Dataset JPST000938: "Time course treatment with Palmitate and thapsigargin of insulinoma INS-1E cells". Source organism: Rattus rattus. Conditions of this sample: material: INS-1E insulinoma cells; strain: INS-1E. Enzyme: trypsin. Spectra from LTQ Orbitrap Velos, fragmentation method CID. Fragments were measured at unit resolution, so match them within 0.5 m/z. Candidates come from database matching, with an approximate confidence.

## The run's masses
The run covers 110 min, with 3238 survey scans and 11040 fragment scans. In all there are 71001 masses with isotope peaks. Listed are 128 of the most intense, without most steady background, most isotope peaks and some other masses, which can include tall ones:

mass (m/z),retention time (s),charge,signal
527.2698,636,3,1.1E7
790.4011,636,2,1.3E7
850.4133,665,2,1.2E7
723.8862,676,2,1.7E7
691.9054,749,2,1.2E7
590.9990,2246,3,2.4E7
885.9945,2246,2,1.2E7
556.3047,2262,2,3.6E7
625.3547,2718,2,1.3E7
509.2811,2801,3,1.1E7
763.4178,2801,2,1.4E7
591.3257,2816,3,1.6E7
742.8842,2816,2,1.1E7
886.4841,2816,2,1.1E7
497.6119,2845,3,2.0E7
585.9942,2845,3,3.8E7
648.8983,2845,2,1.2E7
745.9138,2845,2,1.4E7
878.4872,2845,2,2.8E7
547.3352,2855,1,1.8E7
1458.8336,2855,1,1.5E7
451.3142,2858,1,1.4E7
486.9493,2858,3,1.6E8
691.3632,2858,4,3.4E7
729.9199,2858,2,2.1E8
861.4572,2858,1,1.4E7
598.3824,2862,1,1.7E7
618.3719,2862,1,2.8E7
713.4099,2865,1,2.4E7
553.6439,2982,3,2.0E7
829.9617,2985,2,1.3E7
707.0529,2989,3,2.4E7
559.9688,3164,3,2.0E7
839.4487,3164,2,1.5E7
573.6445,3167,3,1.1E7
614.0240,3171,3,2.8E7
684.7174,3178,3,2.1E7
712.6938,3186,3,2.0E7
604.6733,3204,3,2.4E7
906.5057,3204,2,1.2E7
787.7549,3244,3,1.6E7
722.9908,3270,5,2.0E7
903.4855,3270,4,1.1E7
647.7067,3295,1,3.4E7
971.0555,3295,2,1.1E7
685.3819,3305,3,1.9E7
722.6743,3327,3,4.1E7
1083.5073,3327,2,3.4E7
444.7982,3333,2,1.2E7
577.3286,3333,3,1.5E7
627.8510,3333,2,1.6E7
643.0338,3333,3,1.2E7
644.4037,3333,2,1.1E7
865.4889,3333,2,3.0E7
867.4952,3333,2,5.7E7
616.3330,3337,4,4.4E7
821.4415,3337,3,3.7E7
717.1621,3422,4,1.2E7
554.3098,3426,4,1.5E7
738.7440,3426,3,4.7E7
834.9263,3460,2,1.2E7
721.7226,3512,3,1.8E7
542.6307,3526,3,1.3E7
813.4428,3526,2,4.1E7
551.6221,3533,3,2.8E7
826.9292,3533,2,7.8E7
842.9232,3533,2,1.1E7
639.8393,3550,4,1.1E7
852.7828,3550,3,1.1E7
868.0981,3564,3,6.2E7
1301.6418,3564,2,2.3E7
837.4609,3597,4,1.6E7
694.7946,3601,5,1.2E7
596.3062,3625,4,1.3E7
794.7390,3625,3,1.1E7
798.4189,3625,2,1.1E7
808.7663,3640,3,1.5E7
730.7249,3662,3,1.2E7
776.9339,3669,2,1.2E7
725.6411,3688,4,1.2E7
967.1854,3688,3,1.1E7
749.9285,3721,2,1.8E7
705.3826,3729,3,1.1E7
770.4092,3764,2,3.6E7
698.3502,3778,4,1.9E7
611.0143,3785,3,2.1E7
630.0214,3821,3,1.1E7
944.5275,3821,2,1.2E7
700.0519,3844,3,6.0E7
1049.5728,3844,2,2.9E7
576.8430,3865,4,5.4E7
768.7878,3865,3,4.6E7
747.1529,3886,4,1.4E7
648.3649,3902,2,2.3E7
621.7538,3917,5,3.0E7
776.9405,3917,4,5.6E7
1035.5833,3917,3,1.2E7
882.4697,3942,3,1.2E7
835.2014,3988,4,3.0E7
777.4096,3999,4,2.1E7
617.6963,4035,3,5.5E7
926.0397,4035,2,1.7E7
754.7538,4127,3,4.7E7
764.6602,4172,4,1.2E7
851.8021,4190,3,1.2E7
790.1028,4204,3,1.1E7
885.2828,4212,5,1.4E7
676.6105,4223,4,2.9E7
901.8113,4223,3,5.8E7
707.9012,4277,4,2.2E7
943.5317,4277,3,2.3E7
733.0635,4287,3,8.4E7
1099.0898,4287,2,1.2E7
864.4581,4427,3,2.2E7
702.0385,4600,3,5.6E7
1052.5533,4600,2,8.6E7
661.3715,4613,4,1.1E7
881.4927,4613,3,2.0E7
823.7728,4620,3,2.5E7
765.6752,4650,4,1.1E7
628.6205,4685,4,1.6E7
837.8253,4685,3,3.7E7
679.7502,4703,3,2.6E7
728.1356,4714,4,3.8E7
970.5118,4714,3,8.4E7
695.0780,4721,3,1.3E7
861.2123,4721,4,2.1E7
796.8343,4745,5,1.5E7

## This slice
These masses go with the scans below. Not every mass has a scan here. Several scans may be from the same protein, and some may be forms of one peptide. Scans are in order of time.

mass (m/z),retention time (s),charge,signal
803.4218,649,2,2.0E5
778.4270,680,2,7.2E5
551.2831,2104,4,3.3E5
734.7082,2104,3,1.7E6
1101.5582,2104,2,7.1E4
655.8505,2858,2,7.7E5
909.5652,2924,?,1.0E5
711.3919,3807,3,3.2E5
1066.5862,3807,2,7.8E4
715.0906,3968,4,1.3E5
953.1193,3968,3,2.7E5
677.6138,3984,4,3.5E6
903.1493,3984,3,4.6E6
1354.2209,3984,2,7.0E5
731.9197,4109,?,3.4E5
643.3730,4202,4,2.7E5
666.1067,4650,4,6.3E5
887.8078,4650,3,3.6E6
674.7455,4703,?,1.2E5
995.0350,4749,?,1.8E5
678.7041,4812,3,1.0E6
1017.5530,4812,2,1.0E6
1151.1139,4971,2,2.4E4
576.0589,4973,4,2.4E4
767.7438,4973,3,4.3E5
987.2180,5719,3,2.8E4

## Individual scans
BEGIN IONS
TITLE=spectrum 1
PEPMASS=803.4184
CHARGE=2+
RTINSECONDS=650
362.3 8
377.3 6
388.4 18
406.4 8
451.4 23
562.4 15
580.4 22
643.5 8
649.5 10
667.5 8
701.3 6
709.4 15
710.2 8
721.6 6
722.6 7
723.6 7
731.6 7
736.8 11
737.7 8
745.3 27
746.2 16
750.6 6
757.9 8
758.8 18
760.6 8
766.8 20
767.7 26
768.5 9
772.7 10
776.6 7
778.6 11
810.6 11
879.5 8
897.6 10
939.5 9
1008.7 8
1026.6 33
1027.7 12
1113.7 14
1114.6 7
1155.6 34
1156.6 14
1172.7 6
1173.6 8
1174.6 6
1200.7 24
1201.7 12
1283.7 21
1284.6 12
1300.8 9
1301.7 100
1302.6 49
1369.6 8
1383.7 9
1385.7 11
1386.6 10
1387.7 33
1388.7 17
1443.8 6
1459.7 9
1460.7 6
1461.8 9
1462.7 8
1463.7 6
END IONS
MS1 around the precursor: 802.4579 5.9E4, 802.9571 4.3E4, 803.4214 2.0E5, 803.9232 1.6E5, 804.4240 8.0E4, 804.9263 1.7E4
Candidate: [iTRAQ8plex]-TSSSETEEK[iTRAQ8plex] - 90%
Source protein: CD2-associated protein (Cd2ap, F1LRS8, Rattus norvegicus)
Peak identities: 1155.6 (b8), 1026.6 (y6), 1200.7 (y8), 451.4 (y1), 580.4 (b3 or y2), 562.4 (b3-H2O), 709.4 (y3), 1113.7 (y7), 1156.6 (b8 isotope), 1201.7 (y8 isotope), 1027.7 (y6 isotope), 810.6 (y4), 897.6 (b6), 649.5 (b4-H2O), 939.5 (y5), 1008.7 (y6-H2O or b7-H2O), 667.5 (b4), 406.4 (b1), 879.5 (b6-H2O), 1114.6 (y7 isotope)

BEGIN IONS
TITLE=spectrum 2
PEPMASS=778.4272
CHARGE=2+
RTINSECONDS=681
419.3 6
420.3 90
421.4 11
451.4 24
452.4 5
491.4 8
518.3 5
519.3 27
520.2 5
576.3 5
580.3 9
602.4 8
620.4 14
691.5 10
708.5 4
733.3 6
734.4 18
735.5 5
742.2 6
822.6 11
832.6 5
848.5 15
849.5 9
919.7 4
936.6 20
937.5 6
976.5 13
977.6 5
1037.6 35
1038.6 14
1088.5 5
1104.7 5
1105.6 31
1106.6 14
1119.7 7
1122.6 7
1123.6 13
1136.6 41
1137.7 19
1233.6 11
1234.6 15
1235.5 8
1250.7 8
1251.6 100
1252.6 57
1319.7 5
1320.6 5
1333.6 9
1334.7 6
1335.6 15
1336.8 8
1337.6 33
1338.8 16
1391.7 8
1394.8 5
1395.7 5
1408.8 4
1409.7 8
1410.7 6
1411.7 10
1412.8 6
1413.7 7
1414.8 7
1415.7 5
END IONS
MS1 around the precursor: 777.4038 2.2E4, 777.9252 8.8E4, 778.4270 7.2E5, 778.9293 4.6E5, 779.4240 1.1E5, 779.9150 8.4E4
Candidate: [iTRAQ8plex]-DVTNNQEK[iTRAQ8plex] - 99%
Source protein: DIS3 homolog, exosome endoribonuclease and 3'-5' exoribonuclease (Dis3, F7EPZ4, Rattus norvegicus)
Peak identities: 420.3 (b1), 1136.6 (y7), 1037.6 (y6), 1105.6 (b7), 519.3 (b2 or y6^2+), 451.4 (y1), 936.6 (y5), 1137.7 (y7 isotope), 734.4 (b4), 848.5 (b5), 1106.6 (b7 isotope), 1038.6 (y6 isotope), 620.4 (b3), 976.5 (b6), 421.4 (b1 isotope), 822.6 (y4), 691.5 (y3-NH3), 849.5 (b5 isotope), 580.3 (y2), 602.4 (b3-H2O), 491.4 (a2), 1119.7 (y7-NH3), 937.5 (y5 isotope), 1088.5 (b7-NH3), 977.6 (b6 isotope), 735.5 (b4 isotope), 452.4 (y1 isotope), 708.5 (y3)

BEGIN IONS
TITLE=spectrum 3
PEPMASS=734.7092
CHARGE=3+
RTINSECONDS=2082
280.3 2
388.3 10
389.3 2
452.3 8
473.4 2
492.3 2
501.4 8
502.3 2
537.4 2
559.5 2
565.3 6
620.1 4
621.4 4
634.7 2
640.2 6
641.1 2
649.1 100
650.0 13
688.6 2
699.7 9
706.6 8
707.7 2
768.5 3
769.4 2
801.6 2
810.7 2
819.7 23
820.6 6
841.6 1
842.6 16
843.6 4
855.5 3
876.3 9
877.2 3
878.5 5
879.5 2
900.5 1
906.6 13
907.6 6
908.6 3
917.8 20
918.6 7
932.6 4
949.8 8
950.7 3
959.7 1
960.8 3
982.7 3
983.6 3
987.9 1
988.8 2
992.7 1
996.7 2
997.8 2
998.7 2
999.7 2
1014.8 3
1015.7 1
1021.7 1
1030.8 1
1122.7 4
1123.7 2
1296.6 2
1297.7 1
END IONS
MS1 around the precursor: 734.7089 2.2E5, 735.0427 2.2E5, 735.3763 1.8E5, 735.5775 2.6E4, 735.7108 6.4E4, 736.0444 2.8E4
Candidate: [iTRAQ8plex]-M[Oxidation]IPEDGPAAQSPERVER - 99%
Source protein: 2-oxoglutarate dehydrogenase-like, mitochondrial (Ogdhl, D3ZQD3, Rattus norvegicus)
Peak identities: 649.1 (y12^2+), 819.7 (y15^2+), 906.6 (b5), 876.3 (y16^2+), 452.3 (b1), 706.6 (y13^2+), 565.3 (b2), 907.6 (b5 isotope), 878.5 (a5), 768.5 (y6-NH3), 1014.8 (b16^2+), 855.5 (y7-NH3), 280.3 (y4^2+), 537.4 (a2), 1296.6 (y12), 769.4 (y6-NH3 isotope), 1297.7 (y12 isotope)

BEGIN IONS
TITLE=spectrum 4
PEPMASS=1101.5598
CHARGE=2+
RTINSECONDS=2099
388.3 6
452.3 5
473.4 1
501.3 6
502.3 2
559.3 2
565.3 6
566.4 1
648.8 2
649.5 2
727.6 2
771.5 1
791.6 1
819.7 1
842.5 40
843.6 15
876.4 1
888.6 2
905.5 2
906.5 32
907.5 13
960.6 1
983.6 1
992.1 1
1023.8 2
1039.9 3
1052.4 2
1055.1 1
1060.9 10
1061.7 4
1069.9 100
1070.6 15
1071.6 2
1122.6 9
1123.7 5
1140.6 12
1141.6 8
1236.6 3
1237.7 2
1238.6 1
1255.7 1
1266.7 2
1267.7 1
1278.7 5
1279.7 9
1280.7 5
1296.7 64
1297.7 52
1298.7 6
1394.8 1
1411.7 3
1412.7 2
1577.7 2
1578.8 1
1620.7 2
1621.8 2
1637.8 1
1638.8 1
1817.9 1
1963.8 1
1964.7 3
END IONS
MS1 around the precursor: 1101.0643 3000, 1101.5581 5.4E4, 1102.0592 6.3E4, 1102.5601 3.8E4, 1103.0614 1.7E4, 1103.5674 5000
Same neutral mass as scan 3, at another charge and at about the same time. Shared peaks include scan 3's b1, b2, b5, y12 and y12^2+.
Candidate: [iTRAQ8plex]-M[Oxidation]IPEDGPAAQSPERVER - 90%
Source protein: 2-oxoglutarate dehydrogenase-like, mitochondrial (Ogdhl, D3ZQD3, Rattus norvegicus)
Peak identities: 1296.7 (y12), 1297.7 (y12 isotope), 906.5 (b5), 907.5 (b5 isotope), 1279.7 (y12-NH3), 565.3 (b2), 1278.7 (y12-H2O), 1280.7 (y12-NH3 isotope), 452.3 (b1), 1411.7 (y13), 648.8 (y12^2+), 1412.7 (y13 isotope), 559.3 (y4), 566.4 (b2 isotope)

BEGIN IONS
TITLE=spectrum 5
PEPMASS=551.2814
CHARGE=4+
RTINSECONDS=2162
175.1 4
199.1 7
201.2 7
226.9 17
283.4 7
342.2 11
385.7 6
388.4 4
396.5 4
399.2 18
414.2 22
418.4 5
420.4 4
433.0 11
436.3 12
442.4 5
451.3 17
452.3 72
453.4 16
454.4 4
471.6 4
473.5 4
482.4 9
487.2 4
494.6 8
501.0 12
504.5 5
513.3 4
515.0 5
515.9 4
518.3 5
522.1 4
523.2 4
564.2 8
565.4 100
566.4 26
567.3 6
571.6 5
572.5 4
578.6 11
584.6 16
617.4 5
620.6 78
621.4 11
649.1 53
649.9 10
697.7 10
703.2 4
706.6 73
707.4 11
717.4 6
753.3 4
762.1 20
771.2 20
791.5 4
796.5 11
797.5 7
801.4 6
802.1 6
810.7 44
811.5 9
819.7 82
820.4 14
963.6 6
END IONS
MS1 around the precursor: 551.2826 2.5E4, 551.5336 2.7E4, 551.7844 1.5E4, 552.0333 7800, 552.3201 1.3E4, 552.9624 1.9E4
The same neutral mass as scan 4, at another charge. Shared peaks include that scan's b1, b2 and y12^2+.
Candidate: [iTRAQ8plex]-M[Oxidation]IPEDGPAAQSPERVER - 99%
Source protein: 2-oxoglutarate dehydrogenase-like, mitochondrial (Ogdhl, D3ZQD3, Rattus norvegicus)
Peak identities: 565.4 (b2), 819.7 (y15^2+), 620.6 (y11^2+), 706.6 (y13^2+), 452.3 (b1), 649.1 (y12^2+), 414.2 (y11^3+), 771.2 (y14^2+), 584.6 (y16^3+), 453.4 (b1 isotope), 501.0 (y8^2+), 433.0 (y12^3+), 482.4 (b6^2+), 963.6 (b6), 791.5 (b4), 175.1 (y1)

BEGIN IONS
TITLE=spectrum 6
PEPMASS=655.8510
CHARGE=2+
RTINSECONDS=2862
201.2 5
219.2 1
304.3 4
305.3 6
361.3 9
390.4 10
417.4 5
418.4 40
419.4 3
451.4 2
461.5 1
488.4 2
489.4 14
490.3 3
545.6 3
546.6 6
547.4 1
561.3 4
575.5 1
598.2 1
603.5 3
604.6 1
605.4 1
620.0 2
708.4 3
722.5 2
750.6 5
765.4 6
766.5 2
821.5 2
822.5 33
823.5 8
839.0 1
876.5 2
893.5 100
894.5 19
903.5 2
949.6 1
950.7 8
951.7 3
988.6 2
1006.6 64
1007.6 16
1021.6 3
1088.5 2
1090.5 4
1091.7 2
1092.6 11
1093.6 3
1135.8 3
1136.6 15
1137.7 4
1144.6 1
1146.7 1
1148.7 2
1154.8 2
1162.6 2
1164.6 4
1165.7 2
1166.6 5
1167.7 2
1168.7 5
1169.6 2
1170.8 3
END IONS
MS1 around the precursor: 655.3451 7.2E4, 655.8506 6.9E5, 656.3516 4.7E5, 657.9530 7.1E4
Candidate: [iTRAQ8plex]-IAGGFAEADR - 99%
Source protein: Proprotein convertase subtilisin/kexin type 5 (Pcsk5, P41413, Rattus norvegicus)
Peak identities: 893.5 (y9), 418.4 (b1), 822.5 (y8), 894.5 (y9 isotope), 1136.6 (b9), 489.4 (b2), 390.4 (a1), 361.3 (y3), 950.7 (b7), 823.5 (y8 isotope), 765.4 (y7), 546.6 (b3), 750.6 (b5), 561.3 (y5), 1137.7 (b9 isotope), 419.4 (b1 isotope), 603.5 (b4), 708.4 (y6), 951.7 (b7 isotope), 490.3 (y4), 1021.6 (b8), 821.5 (b6), 766.5 (y7 isotope), 604.6 (b4 isotope)

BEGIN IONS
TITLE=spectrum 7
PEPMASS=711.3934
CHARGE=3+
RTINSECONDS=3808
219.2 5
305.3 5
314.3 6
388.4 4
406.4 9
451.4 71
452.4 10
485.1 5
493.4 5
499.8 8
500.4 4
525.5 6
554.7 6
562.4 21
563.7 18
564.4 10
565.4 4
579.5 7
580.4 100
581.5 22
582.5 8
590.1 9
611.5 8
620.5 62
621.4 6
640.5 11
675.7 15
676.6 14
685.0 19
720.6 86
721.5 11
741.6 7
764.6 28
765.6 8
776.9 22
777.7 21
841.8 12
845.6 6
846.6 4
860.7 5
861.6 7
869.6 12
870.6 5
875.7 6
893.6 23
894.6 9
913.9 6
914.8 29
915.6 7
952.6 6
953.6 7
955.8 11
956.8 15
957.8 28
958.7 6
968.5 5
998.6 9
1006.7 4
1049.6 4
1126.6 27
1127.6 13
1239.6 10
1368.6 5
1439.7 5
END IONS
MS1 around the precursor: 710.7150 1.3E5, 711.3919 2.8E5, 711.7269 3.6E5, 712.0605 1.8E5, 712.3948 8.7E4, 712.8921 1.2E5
Candidate: [iTRAQ8plex]-TSFTQEQIEALEK[iTRAQ8plex] - 99%
Source protein: Paired box protein Pax-6 (Pax6, P63016, Rattus norvegicus)
Peak identities: 580.4 (y2), 720.6 (b10^2+), 451.4 (y1), 620.5 (b8^2+), 764.6 (y4), 1126.6 (b7), 893.6 (y5), 581.5 (y2 isotope), 776.9 (b11^2+), 562.4 (y2-H2O), 685.0 (b9^2+), 563.7 (b7^2+), 1127.6 (b7 isotope), 869.6 (b5), 841.8 (b12^2+), 640.5 (b3), 452.4 (y1 isotope), 1239.6 (b8), 998.6 (b6), 894.6 (y5 isotope), 406.4 (b1), 499.8 (b6^2+), 611.5 (b8-H2O^2+), 765.6 (y4 isotope), 741.6 (b4), 875.7 (y5-H2O), 1439.7 (b10), 870.6 (b5 isotope), 493.4 (b2), 1006.7 (y6)

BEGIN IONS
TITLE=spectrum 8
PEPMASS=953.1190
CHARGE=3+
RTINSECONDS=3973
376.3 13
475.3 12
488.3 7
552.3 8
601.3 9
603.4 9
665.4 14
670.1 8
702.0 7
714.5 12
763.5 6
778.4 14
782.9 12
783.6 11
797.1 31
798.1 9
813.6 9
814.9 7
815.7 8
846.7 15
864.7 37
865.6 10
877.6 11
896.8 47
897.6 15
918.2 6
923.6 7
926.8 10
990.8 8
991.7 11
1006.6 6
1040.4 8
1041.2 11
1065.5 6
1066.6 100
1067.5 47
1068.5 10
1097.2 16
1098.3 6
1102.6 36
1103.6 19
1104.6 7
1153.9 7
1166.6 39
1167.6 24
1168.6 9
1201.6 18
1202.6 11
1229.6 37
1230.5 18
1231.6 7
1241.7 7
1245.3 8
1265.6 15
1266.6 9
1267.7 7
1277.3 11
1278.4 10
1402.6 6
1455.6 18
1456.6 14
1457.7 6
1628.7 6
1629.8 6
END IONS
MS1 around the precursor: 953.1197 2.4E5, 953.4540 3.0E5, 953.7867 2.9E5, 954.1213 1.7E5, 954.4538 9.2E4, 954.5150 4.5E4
Candidate: [iTRAQ8plex]-AVQC[Carbamidomethyl]TSDYPEHVC[Carbamidomethyl]EVLLTM[Oxidation]ER - 99%
Source protein: Spliceosome associated factor 3, U4/U6 recycling protein (Sart3, D3ZAS8, Rattus norvegicus)
Peak identities: 1066.6 (b7), 896.8 (y14^2+), 1067.5 (b7 isotope), 1166.6 (y9), 1229.6 (b8), 797.1 (b11^2+), 1167.6 (y9 isotope), 1230.5 (b8 isotope), 1201.6 (a8), 1455.6 (b10), 1097.2 (b16^2+), 1265.6 (y10), 846.7 (b12^2+), 665.4 (y5), 778.4 (y6), 1456.6 (b10 isotope), 376.3 (b1), 475.3 (b2), 877.6 (y7), 926.8 (b13^2+), 603.4 (b3), 1266.6 (y10 isotope), 1040.4 (b15^2+), 552.3 (y4), 990.8 (b14^2+), 814.9 (y13^2+), 702.0 (y11^2+), 1241.7 (y20^2+), 923.6 (a6), 1153.9 (b17^2+), 1006.6 (y8), 1629.8 (y13 isotope), 1628.7 (y13), 1402.6 (y11), 763.5 (b4)

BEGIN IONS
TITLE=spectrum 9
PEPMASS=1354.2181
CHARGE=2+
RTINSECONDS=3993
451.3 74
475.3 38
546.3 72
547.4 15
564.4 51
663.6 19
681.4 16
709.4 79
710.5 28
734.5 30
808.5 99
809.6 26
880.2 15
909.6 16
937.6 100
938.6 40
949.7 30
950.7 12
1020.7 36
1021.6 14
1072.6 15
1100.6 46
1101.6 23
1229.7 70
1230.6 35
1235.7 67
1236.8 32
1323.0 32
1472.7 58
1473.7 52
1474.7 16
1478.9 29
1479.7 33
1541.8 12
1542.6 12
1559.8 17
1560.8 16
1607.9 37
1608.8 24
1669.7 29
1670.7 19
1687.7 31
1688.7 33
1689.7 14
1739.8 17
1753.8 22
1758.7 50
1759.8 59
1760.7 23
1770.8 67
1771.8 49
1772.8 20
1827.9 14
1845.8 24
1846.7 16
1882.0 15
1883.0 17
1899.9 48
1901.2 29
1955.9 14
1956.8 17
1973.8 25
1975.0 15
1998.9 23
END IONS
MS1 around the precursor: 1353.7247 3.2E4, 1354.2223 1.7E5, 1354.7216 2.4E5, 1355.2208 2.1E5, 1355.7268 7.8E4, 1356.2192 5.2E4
Candidate: [iTRAQ8plex]-GLAYVEYENESQASQAVLK[iTRAQ8plex] - 99%
Source protein: Spliceosome associated factor 3, U4/U6 recycling protein (Sart3, D3ZAS8, Rattus norvegicus)
Peak identities: 937.6 (b6), 808.5 (b5), 709.4 (b4), 451.3 (y1), 546.3 (b3), 1229.7 (b8), 1235.7 (y9), 1770.8 (y13), 1759.8 (b13 isotope), 1472.7 (b10), 1473.7 (b10 isotope), 564.4 (y2), 1758.7 (b13), 1771.8 (y13 isotope), 1899.9 (y14), 1100.6 (b7), 938.6 (b6 isotope), 475.3 (b2), 1607.9 (y12), 1020.7 (y7), 1230.6 (b8 isotope), 1479.7 (y11 isotope), 1236.8 (y9 isotope), 734.5 (y4), 949.7 (y6), 1478.9 (y11), 710.5 (b4 isotope), 809.6 (b5 isotope), 1845.8 (b14), 1608.8 (y12 isotope), 1101.6 (b7 isotope), 1998.9 (y15), 1753.8 (y13-NH3), 663.6 (y3), 1559.8 (b11), 1956.8 (b15-H2O isotope), 1560.8 (b11 isotope), 909.6 (a6), 681.4 (a4), 1846.7 (b14 isotope), 1072.6 (a7), 1882.0 (y14-H2O), 1021.6 (y7 isotope), 1955.9 (b15-H2O), 1827.9 (b14-H2O), 1541.8 (b11-H2O), 950.7 (y6 isotope)

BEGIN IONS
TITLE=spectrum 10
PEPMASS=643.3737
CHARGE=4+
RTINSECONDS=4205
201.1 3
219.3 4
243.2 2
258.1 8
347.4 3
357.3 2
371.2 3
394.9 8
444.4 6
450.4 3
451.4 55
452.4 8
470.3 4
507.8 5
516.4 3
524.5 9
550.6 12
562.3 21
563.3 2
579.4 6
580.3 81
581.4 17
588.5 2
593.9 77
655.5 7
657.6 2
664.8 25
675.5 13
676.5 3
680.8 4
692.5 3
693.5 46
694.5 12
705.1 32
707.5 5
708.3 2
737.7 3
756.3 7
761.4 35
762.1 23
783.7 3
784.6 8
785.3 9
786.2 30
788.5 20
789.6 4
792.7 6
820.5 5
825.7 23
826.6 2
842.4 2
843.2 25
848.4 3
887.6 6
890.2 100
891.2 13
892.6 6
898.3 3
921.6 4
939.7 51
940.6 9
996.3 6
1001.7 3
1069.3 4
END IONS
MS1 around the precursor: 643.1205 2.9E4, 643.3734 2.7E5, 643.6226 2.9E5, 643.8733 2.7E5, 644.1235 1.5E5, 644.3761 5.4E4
Candidate: [iTRAQ8plex]-K[iTRAQ8plex]QEEADVIQEVLEK[iTRAQ8plex] - 99%
Source protein: Midasin (Mdn1, A0A0G2K9L9, Rattus norvegicus)
Peak identities: 890.2 (b10^2+), 580.3 (y2), 451.4 (y1), 939.7 (b11^2+), 693.5 (y3), 761.4 (b8^2+), 705.1 (b7^2+), 825.7 (b9^2+), 562.3 (b4^2+ or y2-H2O), 581.4 (y2 isotope), 675.5 (y3-H2O), 694.5 (y3 isotope), 452.4 (y1 isotope), 996.3 (b12^2+), 792.7 (y4), 921.6 (y5), 737.7 (b1)

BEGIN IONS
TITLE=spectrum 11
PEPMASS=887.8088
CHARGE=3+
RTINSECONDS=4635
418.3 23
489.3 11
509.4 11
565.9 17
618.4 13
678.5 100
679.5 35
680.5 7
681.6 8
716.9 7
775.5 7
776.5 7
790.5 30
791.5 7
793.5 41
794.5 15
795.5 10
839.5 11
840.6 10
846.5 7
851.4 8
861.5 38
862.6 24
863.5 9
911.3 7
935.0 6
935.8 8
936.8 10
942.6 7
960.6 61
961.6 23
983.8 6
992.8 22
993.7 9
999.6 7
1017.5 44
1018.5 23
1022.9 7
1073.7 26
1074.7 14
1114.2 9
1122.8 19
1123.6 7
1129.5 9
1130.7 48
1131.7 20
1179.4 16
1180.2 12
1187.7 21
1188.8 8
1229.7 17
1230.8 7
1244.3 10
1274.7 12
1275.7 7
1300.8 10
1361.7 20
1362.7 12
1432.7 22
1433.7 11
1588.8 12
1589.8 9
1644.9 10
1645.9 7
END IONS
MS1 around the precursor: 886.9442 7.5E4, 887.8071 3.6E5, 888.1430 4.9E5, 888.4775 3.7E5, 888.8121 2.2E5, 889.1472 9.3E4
Candidate: [iTRAQ8plex]-IAEGDAVIGVASSGLHSN[Deamidated]GFSLVR - 95%
Source protein: Trifunctional purine biosynthetic protein adenosine-3 (Gart, A6JLG8, Rattus norvegicus)
Peak identities: 678.5 (y6), 960.6 (b7), 1130.7 (y10 or b9), 1017.5 (y9), 793.5 (y7), 861.5 (b6), 679.5 (y6 isotope), 790.5 (b5), 1073.7 (b8), 862.6 (b6 isotope), 418.3 (b1), 1018.5 (y9 isotope), 961.6 (b7 isotope), 1432.7 (y14), 992.8 (b18^2+), 1187.7 (y11), 1361.7 (y13), 1122.8 (y23^2+), 1229.7 (b10), 565.9 (y10^2+ or b9^2+), 794.5 (y7 isotope), 1074.7 (b8 isotope), 618.4 (b3), 1362.7 (y13 isotope), 1274.7 (y12), 1588.8 (y16), 509.4 (y9^2+), 489.3 (b2), 1433.7 (y14 isotope), 936.8 (y19^2+), 1644.9 (b15), 1244.3 (b23^2+), 1300.8 (b11), 1589.8 (y16 isotope), 1188.8 (y11 isotope), 851.4 (y17^2+), 681.6 (y13^2+), 775.5 (y7-H2O), 1645.9 (b15 isotope), 716.9 (y14^2+), 1230.8 (b10 isotope), 942.6 (b7-H2O), 1275.7 (y12 isotope), 1022.9 (y21^2+), 999.6 (y9-H2O), 791.5 (b5 isotope), 935.0 (b17^2+)

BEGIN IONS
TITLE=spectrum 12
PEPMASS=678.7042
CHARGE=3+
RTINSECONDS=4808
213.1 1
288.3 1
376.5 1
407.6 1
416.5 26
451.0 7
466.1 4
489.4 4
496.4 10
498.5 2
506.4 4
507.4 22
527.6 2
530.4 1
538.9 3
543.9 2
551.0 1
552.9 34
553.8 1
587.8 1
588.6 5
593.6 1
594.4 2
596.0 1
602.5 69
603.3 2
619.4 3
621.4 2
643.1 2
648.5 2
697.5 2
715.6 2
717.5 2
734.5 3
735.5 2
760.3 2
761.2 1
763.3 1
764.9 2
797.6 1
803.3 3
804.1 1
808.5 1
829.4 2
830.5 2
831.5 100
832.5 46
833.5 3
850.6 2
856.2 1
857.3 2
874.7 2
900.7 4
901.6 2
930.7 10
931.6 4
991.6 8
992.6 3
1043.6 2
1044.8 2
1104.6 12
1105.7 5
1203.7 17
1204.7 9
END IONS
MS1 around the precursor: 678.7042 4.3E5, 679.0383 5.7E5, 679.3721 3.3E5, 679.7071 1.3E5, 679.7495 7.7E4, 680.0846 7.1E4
Candidate: [iTRAQ8plex]-ALVENC[Carbamidomethyl]LVPDLW[Dioxidation]IR - 90%
Source protein: Spliceosome associated factor 3, U4/U6 recycling protein (Sart3, D3ZAS8, Rattus norvegicus)
Peak identities: 831.5 (y6 or b5), 602.5 (y9^2+ or b8^2+), 552.9 (b7^2+), 416.5 (y6^2+ or b5^2+), 1203.7 (y9 or b8), 1104.6 (b7), 496.4 (b6^2+), 930.7 (b13^2+ or y7), 991.6 (b6), 1105.7 (b7 isotope), 588.6 (b3), 466.1 (y7^2+), 506.4 (y3), 489.4 (b2), 734.5 (y5), 619.4 (y4), 992.6 (b6 isotope), 1043.6 (y8), 1044.8 (y8 isotope), 735.5 (y5 isotope)

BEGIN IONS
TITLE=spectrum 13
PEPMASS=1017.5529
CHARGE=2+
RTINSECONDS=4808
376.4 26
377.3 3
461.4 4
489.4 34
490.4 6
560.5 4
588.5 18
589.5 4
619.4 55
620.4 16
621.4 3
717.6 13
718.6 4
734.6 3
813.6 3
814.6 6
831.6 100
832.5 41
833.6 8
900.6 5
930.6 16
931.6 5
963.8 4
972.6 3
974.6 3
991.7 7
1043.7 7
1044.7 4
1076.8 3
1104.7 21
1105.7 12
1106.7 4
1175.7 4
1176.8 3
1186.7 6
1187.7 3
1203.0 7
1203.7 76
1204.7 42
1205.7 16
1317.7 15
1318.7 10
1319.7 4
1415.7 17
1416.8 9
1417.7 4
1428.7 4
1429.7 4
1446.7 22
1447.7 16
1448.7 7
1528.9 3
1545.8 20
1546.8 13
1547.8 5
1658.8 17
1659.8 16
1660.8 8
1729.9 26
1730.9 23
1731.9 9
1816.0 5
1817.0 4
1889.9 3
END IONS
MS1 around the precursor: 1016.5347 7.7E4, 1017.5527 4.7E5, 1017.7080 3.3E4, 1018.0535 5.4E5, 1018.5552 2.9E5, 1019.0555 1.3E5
Same neutral mass as scan 12, in a different charge state and at about the same time. Shared peaks include that scan's b2, b3, b6, b7, y4, y5 and y8.
Candidate: [iTRAQ8plex]-ALVENC[Carbamidomethyl]LVPDLW[Dioxidation]IR - 85%
Source protein: Spliceosome associated factor 3, U4/U6 recycling protein (Sart3, D3ZAS8, Rattus norvegicus)
Peak identities: 831.6 (b5 or y6), 1203.7 (y9), 619.4 (y4), 1204.7 (y9 isotope), 489.4 (b2), 376.4 (b1), 1729.9 (b12-NH3), 1730.9 (b12-NH3 isotope), 1446.7 (y11), 1104.7 (b7), 1545.8 (y12), 588.5 (b3), 1415.7 (b10), 1658.8 (y13), 620.4 (y4 isotope), 930.6 (y7), 1447.7 (y11 isotope), 1659.8 (y13 isotope), 1317.7 (y10), 1546.8 (y12 isotope), 717.6 (b4), 1105.7 (b7 isotope), 1318.7 (y10 isotope), 1416.8 (b10 isotope), 991.7 (b6), 1043.7 (y8), 490.4 (b2 isotope), 814.6 (b5-NH3), 931.6 (y7 isotope), 718.6 (b4 isotope), 1044.7 (y8 isotope), 589.5 (b3 isotope), 1428.7 (y11-H2O), 1175.7 (a8), 461.4 (a2), 560.5 (a3), 1076.8 (a7), 974.6 (b6-NH3), 1528.9 (b11), 377.3 (b1 isotope), 734.6 (y5)

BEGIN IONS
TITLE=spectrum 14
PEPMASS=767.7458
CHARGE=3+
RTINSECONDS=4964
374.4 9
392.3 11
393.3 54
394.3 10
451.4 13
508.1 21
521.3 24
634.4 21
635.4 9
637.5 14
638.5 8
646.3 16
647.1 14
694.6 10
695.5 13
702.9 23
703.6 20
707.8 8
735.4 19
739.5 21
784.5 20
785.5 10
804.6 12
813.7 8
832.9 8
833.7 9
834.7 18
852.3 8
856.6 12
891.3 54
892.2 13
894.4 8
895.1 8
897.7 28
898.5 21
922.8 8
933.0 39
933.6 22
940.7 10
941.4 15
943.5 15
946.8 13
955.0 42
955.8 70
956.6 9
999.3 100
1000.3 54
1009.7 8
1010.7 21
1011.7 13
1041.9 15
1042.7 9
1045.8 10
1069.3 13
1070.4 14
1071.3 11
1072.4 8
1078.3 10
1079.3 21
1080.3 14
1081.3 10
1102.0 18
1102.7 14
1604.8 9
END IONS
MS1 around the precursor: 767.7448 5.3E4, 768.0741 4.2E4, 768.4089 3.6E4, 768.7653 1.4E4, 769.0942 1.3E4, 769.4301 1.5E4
Candidate: [iTRAQ8plex]-SELPRFQELIFEDFAR - 99%
Source protein: Protein Niban 2 (Niban2, B4F7E8, Rattus norvegicus)
Peak identities: 955.8 (y15^2+), 393.3 (y3), 891.3 (y14^2+), 955.0 (b13^2+), 897.7 (b12^2+ or y7), 521.3 (b2), 702.9 (b9^2+), 634.4 (b3 or y10^2+), 508.1 (y4), 1010.7 (y8), 784.5 (y6), 834.7 (y13^2+), 1011.7 (y8 isotope), 392.3 (b1), 785.5 (y6 isotope), 394.3 (y3 isotope), 832.9 (b11^2+), 707.8 (y11^2+)

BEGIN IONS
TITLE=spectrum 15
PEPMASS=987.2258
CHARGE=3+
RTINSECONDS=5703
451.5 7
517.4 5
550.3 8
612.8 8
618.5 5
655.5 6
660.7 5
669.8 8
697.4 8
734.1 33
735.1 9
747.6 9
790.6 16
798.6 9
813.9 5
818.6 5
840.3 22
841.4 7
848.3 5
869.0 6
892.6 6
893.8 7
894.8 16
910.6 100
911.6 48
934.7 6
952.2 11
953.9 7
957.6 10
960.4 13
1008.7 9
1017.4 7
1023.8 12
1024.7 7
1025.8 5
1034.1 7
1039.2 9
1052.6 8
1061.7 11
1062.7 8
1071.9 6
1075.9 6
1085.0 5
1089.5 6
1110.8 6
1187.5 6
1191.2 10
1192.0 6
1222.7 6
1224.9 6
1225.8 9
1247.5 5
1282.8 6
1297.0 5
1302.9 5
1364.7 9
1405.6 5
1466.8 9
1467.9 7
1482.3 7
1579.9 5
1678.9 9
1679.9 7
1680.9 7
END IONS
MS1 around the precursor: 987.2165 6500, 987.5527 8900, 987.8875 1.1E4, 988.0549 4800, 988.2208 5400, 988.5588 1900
Candidate: no reliable match

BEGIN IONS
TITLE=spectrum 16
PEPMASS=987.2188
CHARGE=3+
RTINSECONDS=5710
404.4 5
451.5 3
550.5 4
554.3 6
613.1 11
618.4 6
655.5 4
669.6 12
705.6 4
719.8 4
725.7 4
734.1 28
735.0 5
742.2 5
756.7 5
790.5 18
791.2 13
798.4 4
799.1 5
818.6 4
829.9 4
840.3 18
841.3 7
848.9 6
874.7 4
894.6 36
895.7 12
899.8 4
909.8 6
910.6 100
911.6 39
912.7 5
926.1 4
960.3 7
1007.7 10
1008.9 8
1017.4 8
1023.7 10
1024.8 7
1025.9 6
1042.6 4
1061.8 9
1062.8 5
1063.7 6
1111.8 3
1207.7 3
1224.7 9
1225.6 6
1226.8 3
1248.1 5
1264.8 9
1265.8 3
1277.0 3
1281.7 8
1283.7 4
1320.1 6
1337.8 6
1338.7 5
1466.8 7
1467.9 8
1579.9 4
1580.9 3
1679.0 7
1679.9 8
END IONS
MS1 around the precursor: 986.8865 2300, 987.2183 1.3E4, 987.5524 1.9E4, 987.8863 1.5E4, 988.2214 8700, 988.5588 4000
Candidate: unassigned

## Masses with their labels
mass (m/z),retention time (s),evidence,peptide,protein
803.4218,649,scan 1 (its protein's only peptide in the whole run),[iTRAQ8plex]-TSSSETEEK[iTRAQ8plex],Cd2ap (rests on one peptide)
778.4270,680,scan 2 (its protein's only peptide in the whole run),[iTRAQ8plex]-DVTNNQEK[iTRAQ8plex],Dis3 (rests on one peptide)
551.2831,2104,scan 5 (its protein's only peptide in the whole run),[iTRAQ8plex]-M[Oxidation]IPEDGPAAQSPERVER,Ogdhl (rests on one peptide)
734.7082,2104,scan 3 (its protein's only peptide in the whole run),[iTRAQ8plex]-M[Oxidation]IPEDGPAAQSPERVER,Ogdhl (rests on one peptide)
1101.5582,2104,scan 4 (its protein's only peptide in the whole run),[iTRAQ8plex]-M[Oxidation]IPEDGPAAQSPERVER,Ogdhl (rests on one peptide)
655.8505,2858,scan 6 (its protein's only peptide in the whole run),[iTRAQ8plex]-IAGGFAEADR,Pcsk5 (rests on one peptide)
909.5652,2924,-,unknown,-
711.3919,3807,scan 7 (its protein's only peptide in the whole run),[iTRAQ8plex]-TSFTQEQIEALEK[iTRAQ8plex],Pax6 (rests on one peptide)
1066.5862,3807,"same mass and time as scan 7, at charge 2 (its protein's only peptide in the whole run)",[iTRAQ8plex]-TSFTQEQIEALEK[iTRAQ8plex],Pax6 (rests on one peptide)
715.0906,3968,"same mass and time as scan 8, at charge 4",[iTRAQ8plex]-AVQC[Carbamidomethyl]TSDYPEHVC[Carbamidomethyl]EVLLTM[Oxidation]ER,Sart3
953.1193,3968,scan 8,[iTRAQ8plex]-AVQC[Carbamidomethyl]TSDYPEHVC[Carbamidomethyl]EVLLTM[Oxidation]ER,Sart3
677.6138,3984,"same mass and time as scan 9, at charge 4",[iTRAQ8plex]-GLAYVEYENESQASQAVLK[iTRAQ8plex],Sart3
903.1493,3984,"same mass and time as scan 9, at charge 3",[iTRAQ8plex]-GLAYVEYENESQASQAVLK[iTRAQ8plex],Sart3
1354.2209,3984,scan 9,[iTRAQ8plex]-GLAYVEYENESQASQAVLK[iTRAQ8plex],Sart3
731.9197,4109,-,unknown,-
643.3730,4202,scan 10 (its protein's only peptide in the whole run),[iTRAQ8plex]-K[iTRAQ8plex]QEEADVIQEVLEK[iTRAQ8plex],Mdn1 (rests on one peptide)
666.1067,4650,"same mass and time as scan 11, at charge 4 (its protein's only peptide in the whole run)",[iTRAQ8plex]-IAEGDAVIGVASSGLHSN[Deamidated]GFSLVR,Gart (rests on one peptide)
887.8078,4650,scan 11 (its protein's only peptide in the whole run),[iTRAQ8plex]-IAEGDAVIGVASSGLHSN[Deamidated]GFSLVR,Gart (rests on one peptide)
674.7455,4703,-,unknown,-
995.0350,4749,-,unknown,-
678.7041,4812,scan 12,[iTRAQ8plex]-ALVENC[Carbamidomethyl]LVPDLW[Dioxidation]IR,Sart3
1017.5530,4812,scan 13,[iTRAQ8plex]-ALVENC[Carbamidomethyl]LVPDLW[Dioxidation]IR,Sart3
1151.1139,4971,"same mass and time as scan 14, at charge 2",[iTRAQ8plex]-SELPRFQELIFEDFAR,Niban2
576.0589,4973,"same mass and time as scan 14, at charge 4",[iTRAQ8plex]-SELPRFQELIFEDFAR,Niban2
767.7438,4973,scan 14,[iTRAQ8plex]-SELPRFQELIFEDFAR,Niban2
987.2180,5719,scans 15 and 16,unknown,-

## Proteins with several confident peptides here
- Scans 8, 9, 12 and 13: 3 peptides of Spliceosome associated factor 3, U4/U6 recycling protein (Sart3, D3ZAS8, Rattus norvegicus). These scans cover residues 353-366, 551-571 and 858-876 of its 978 residues.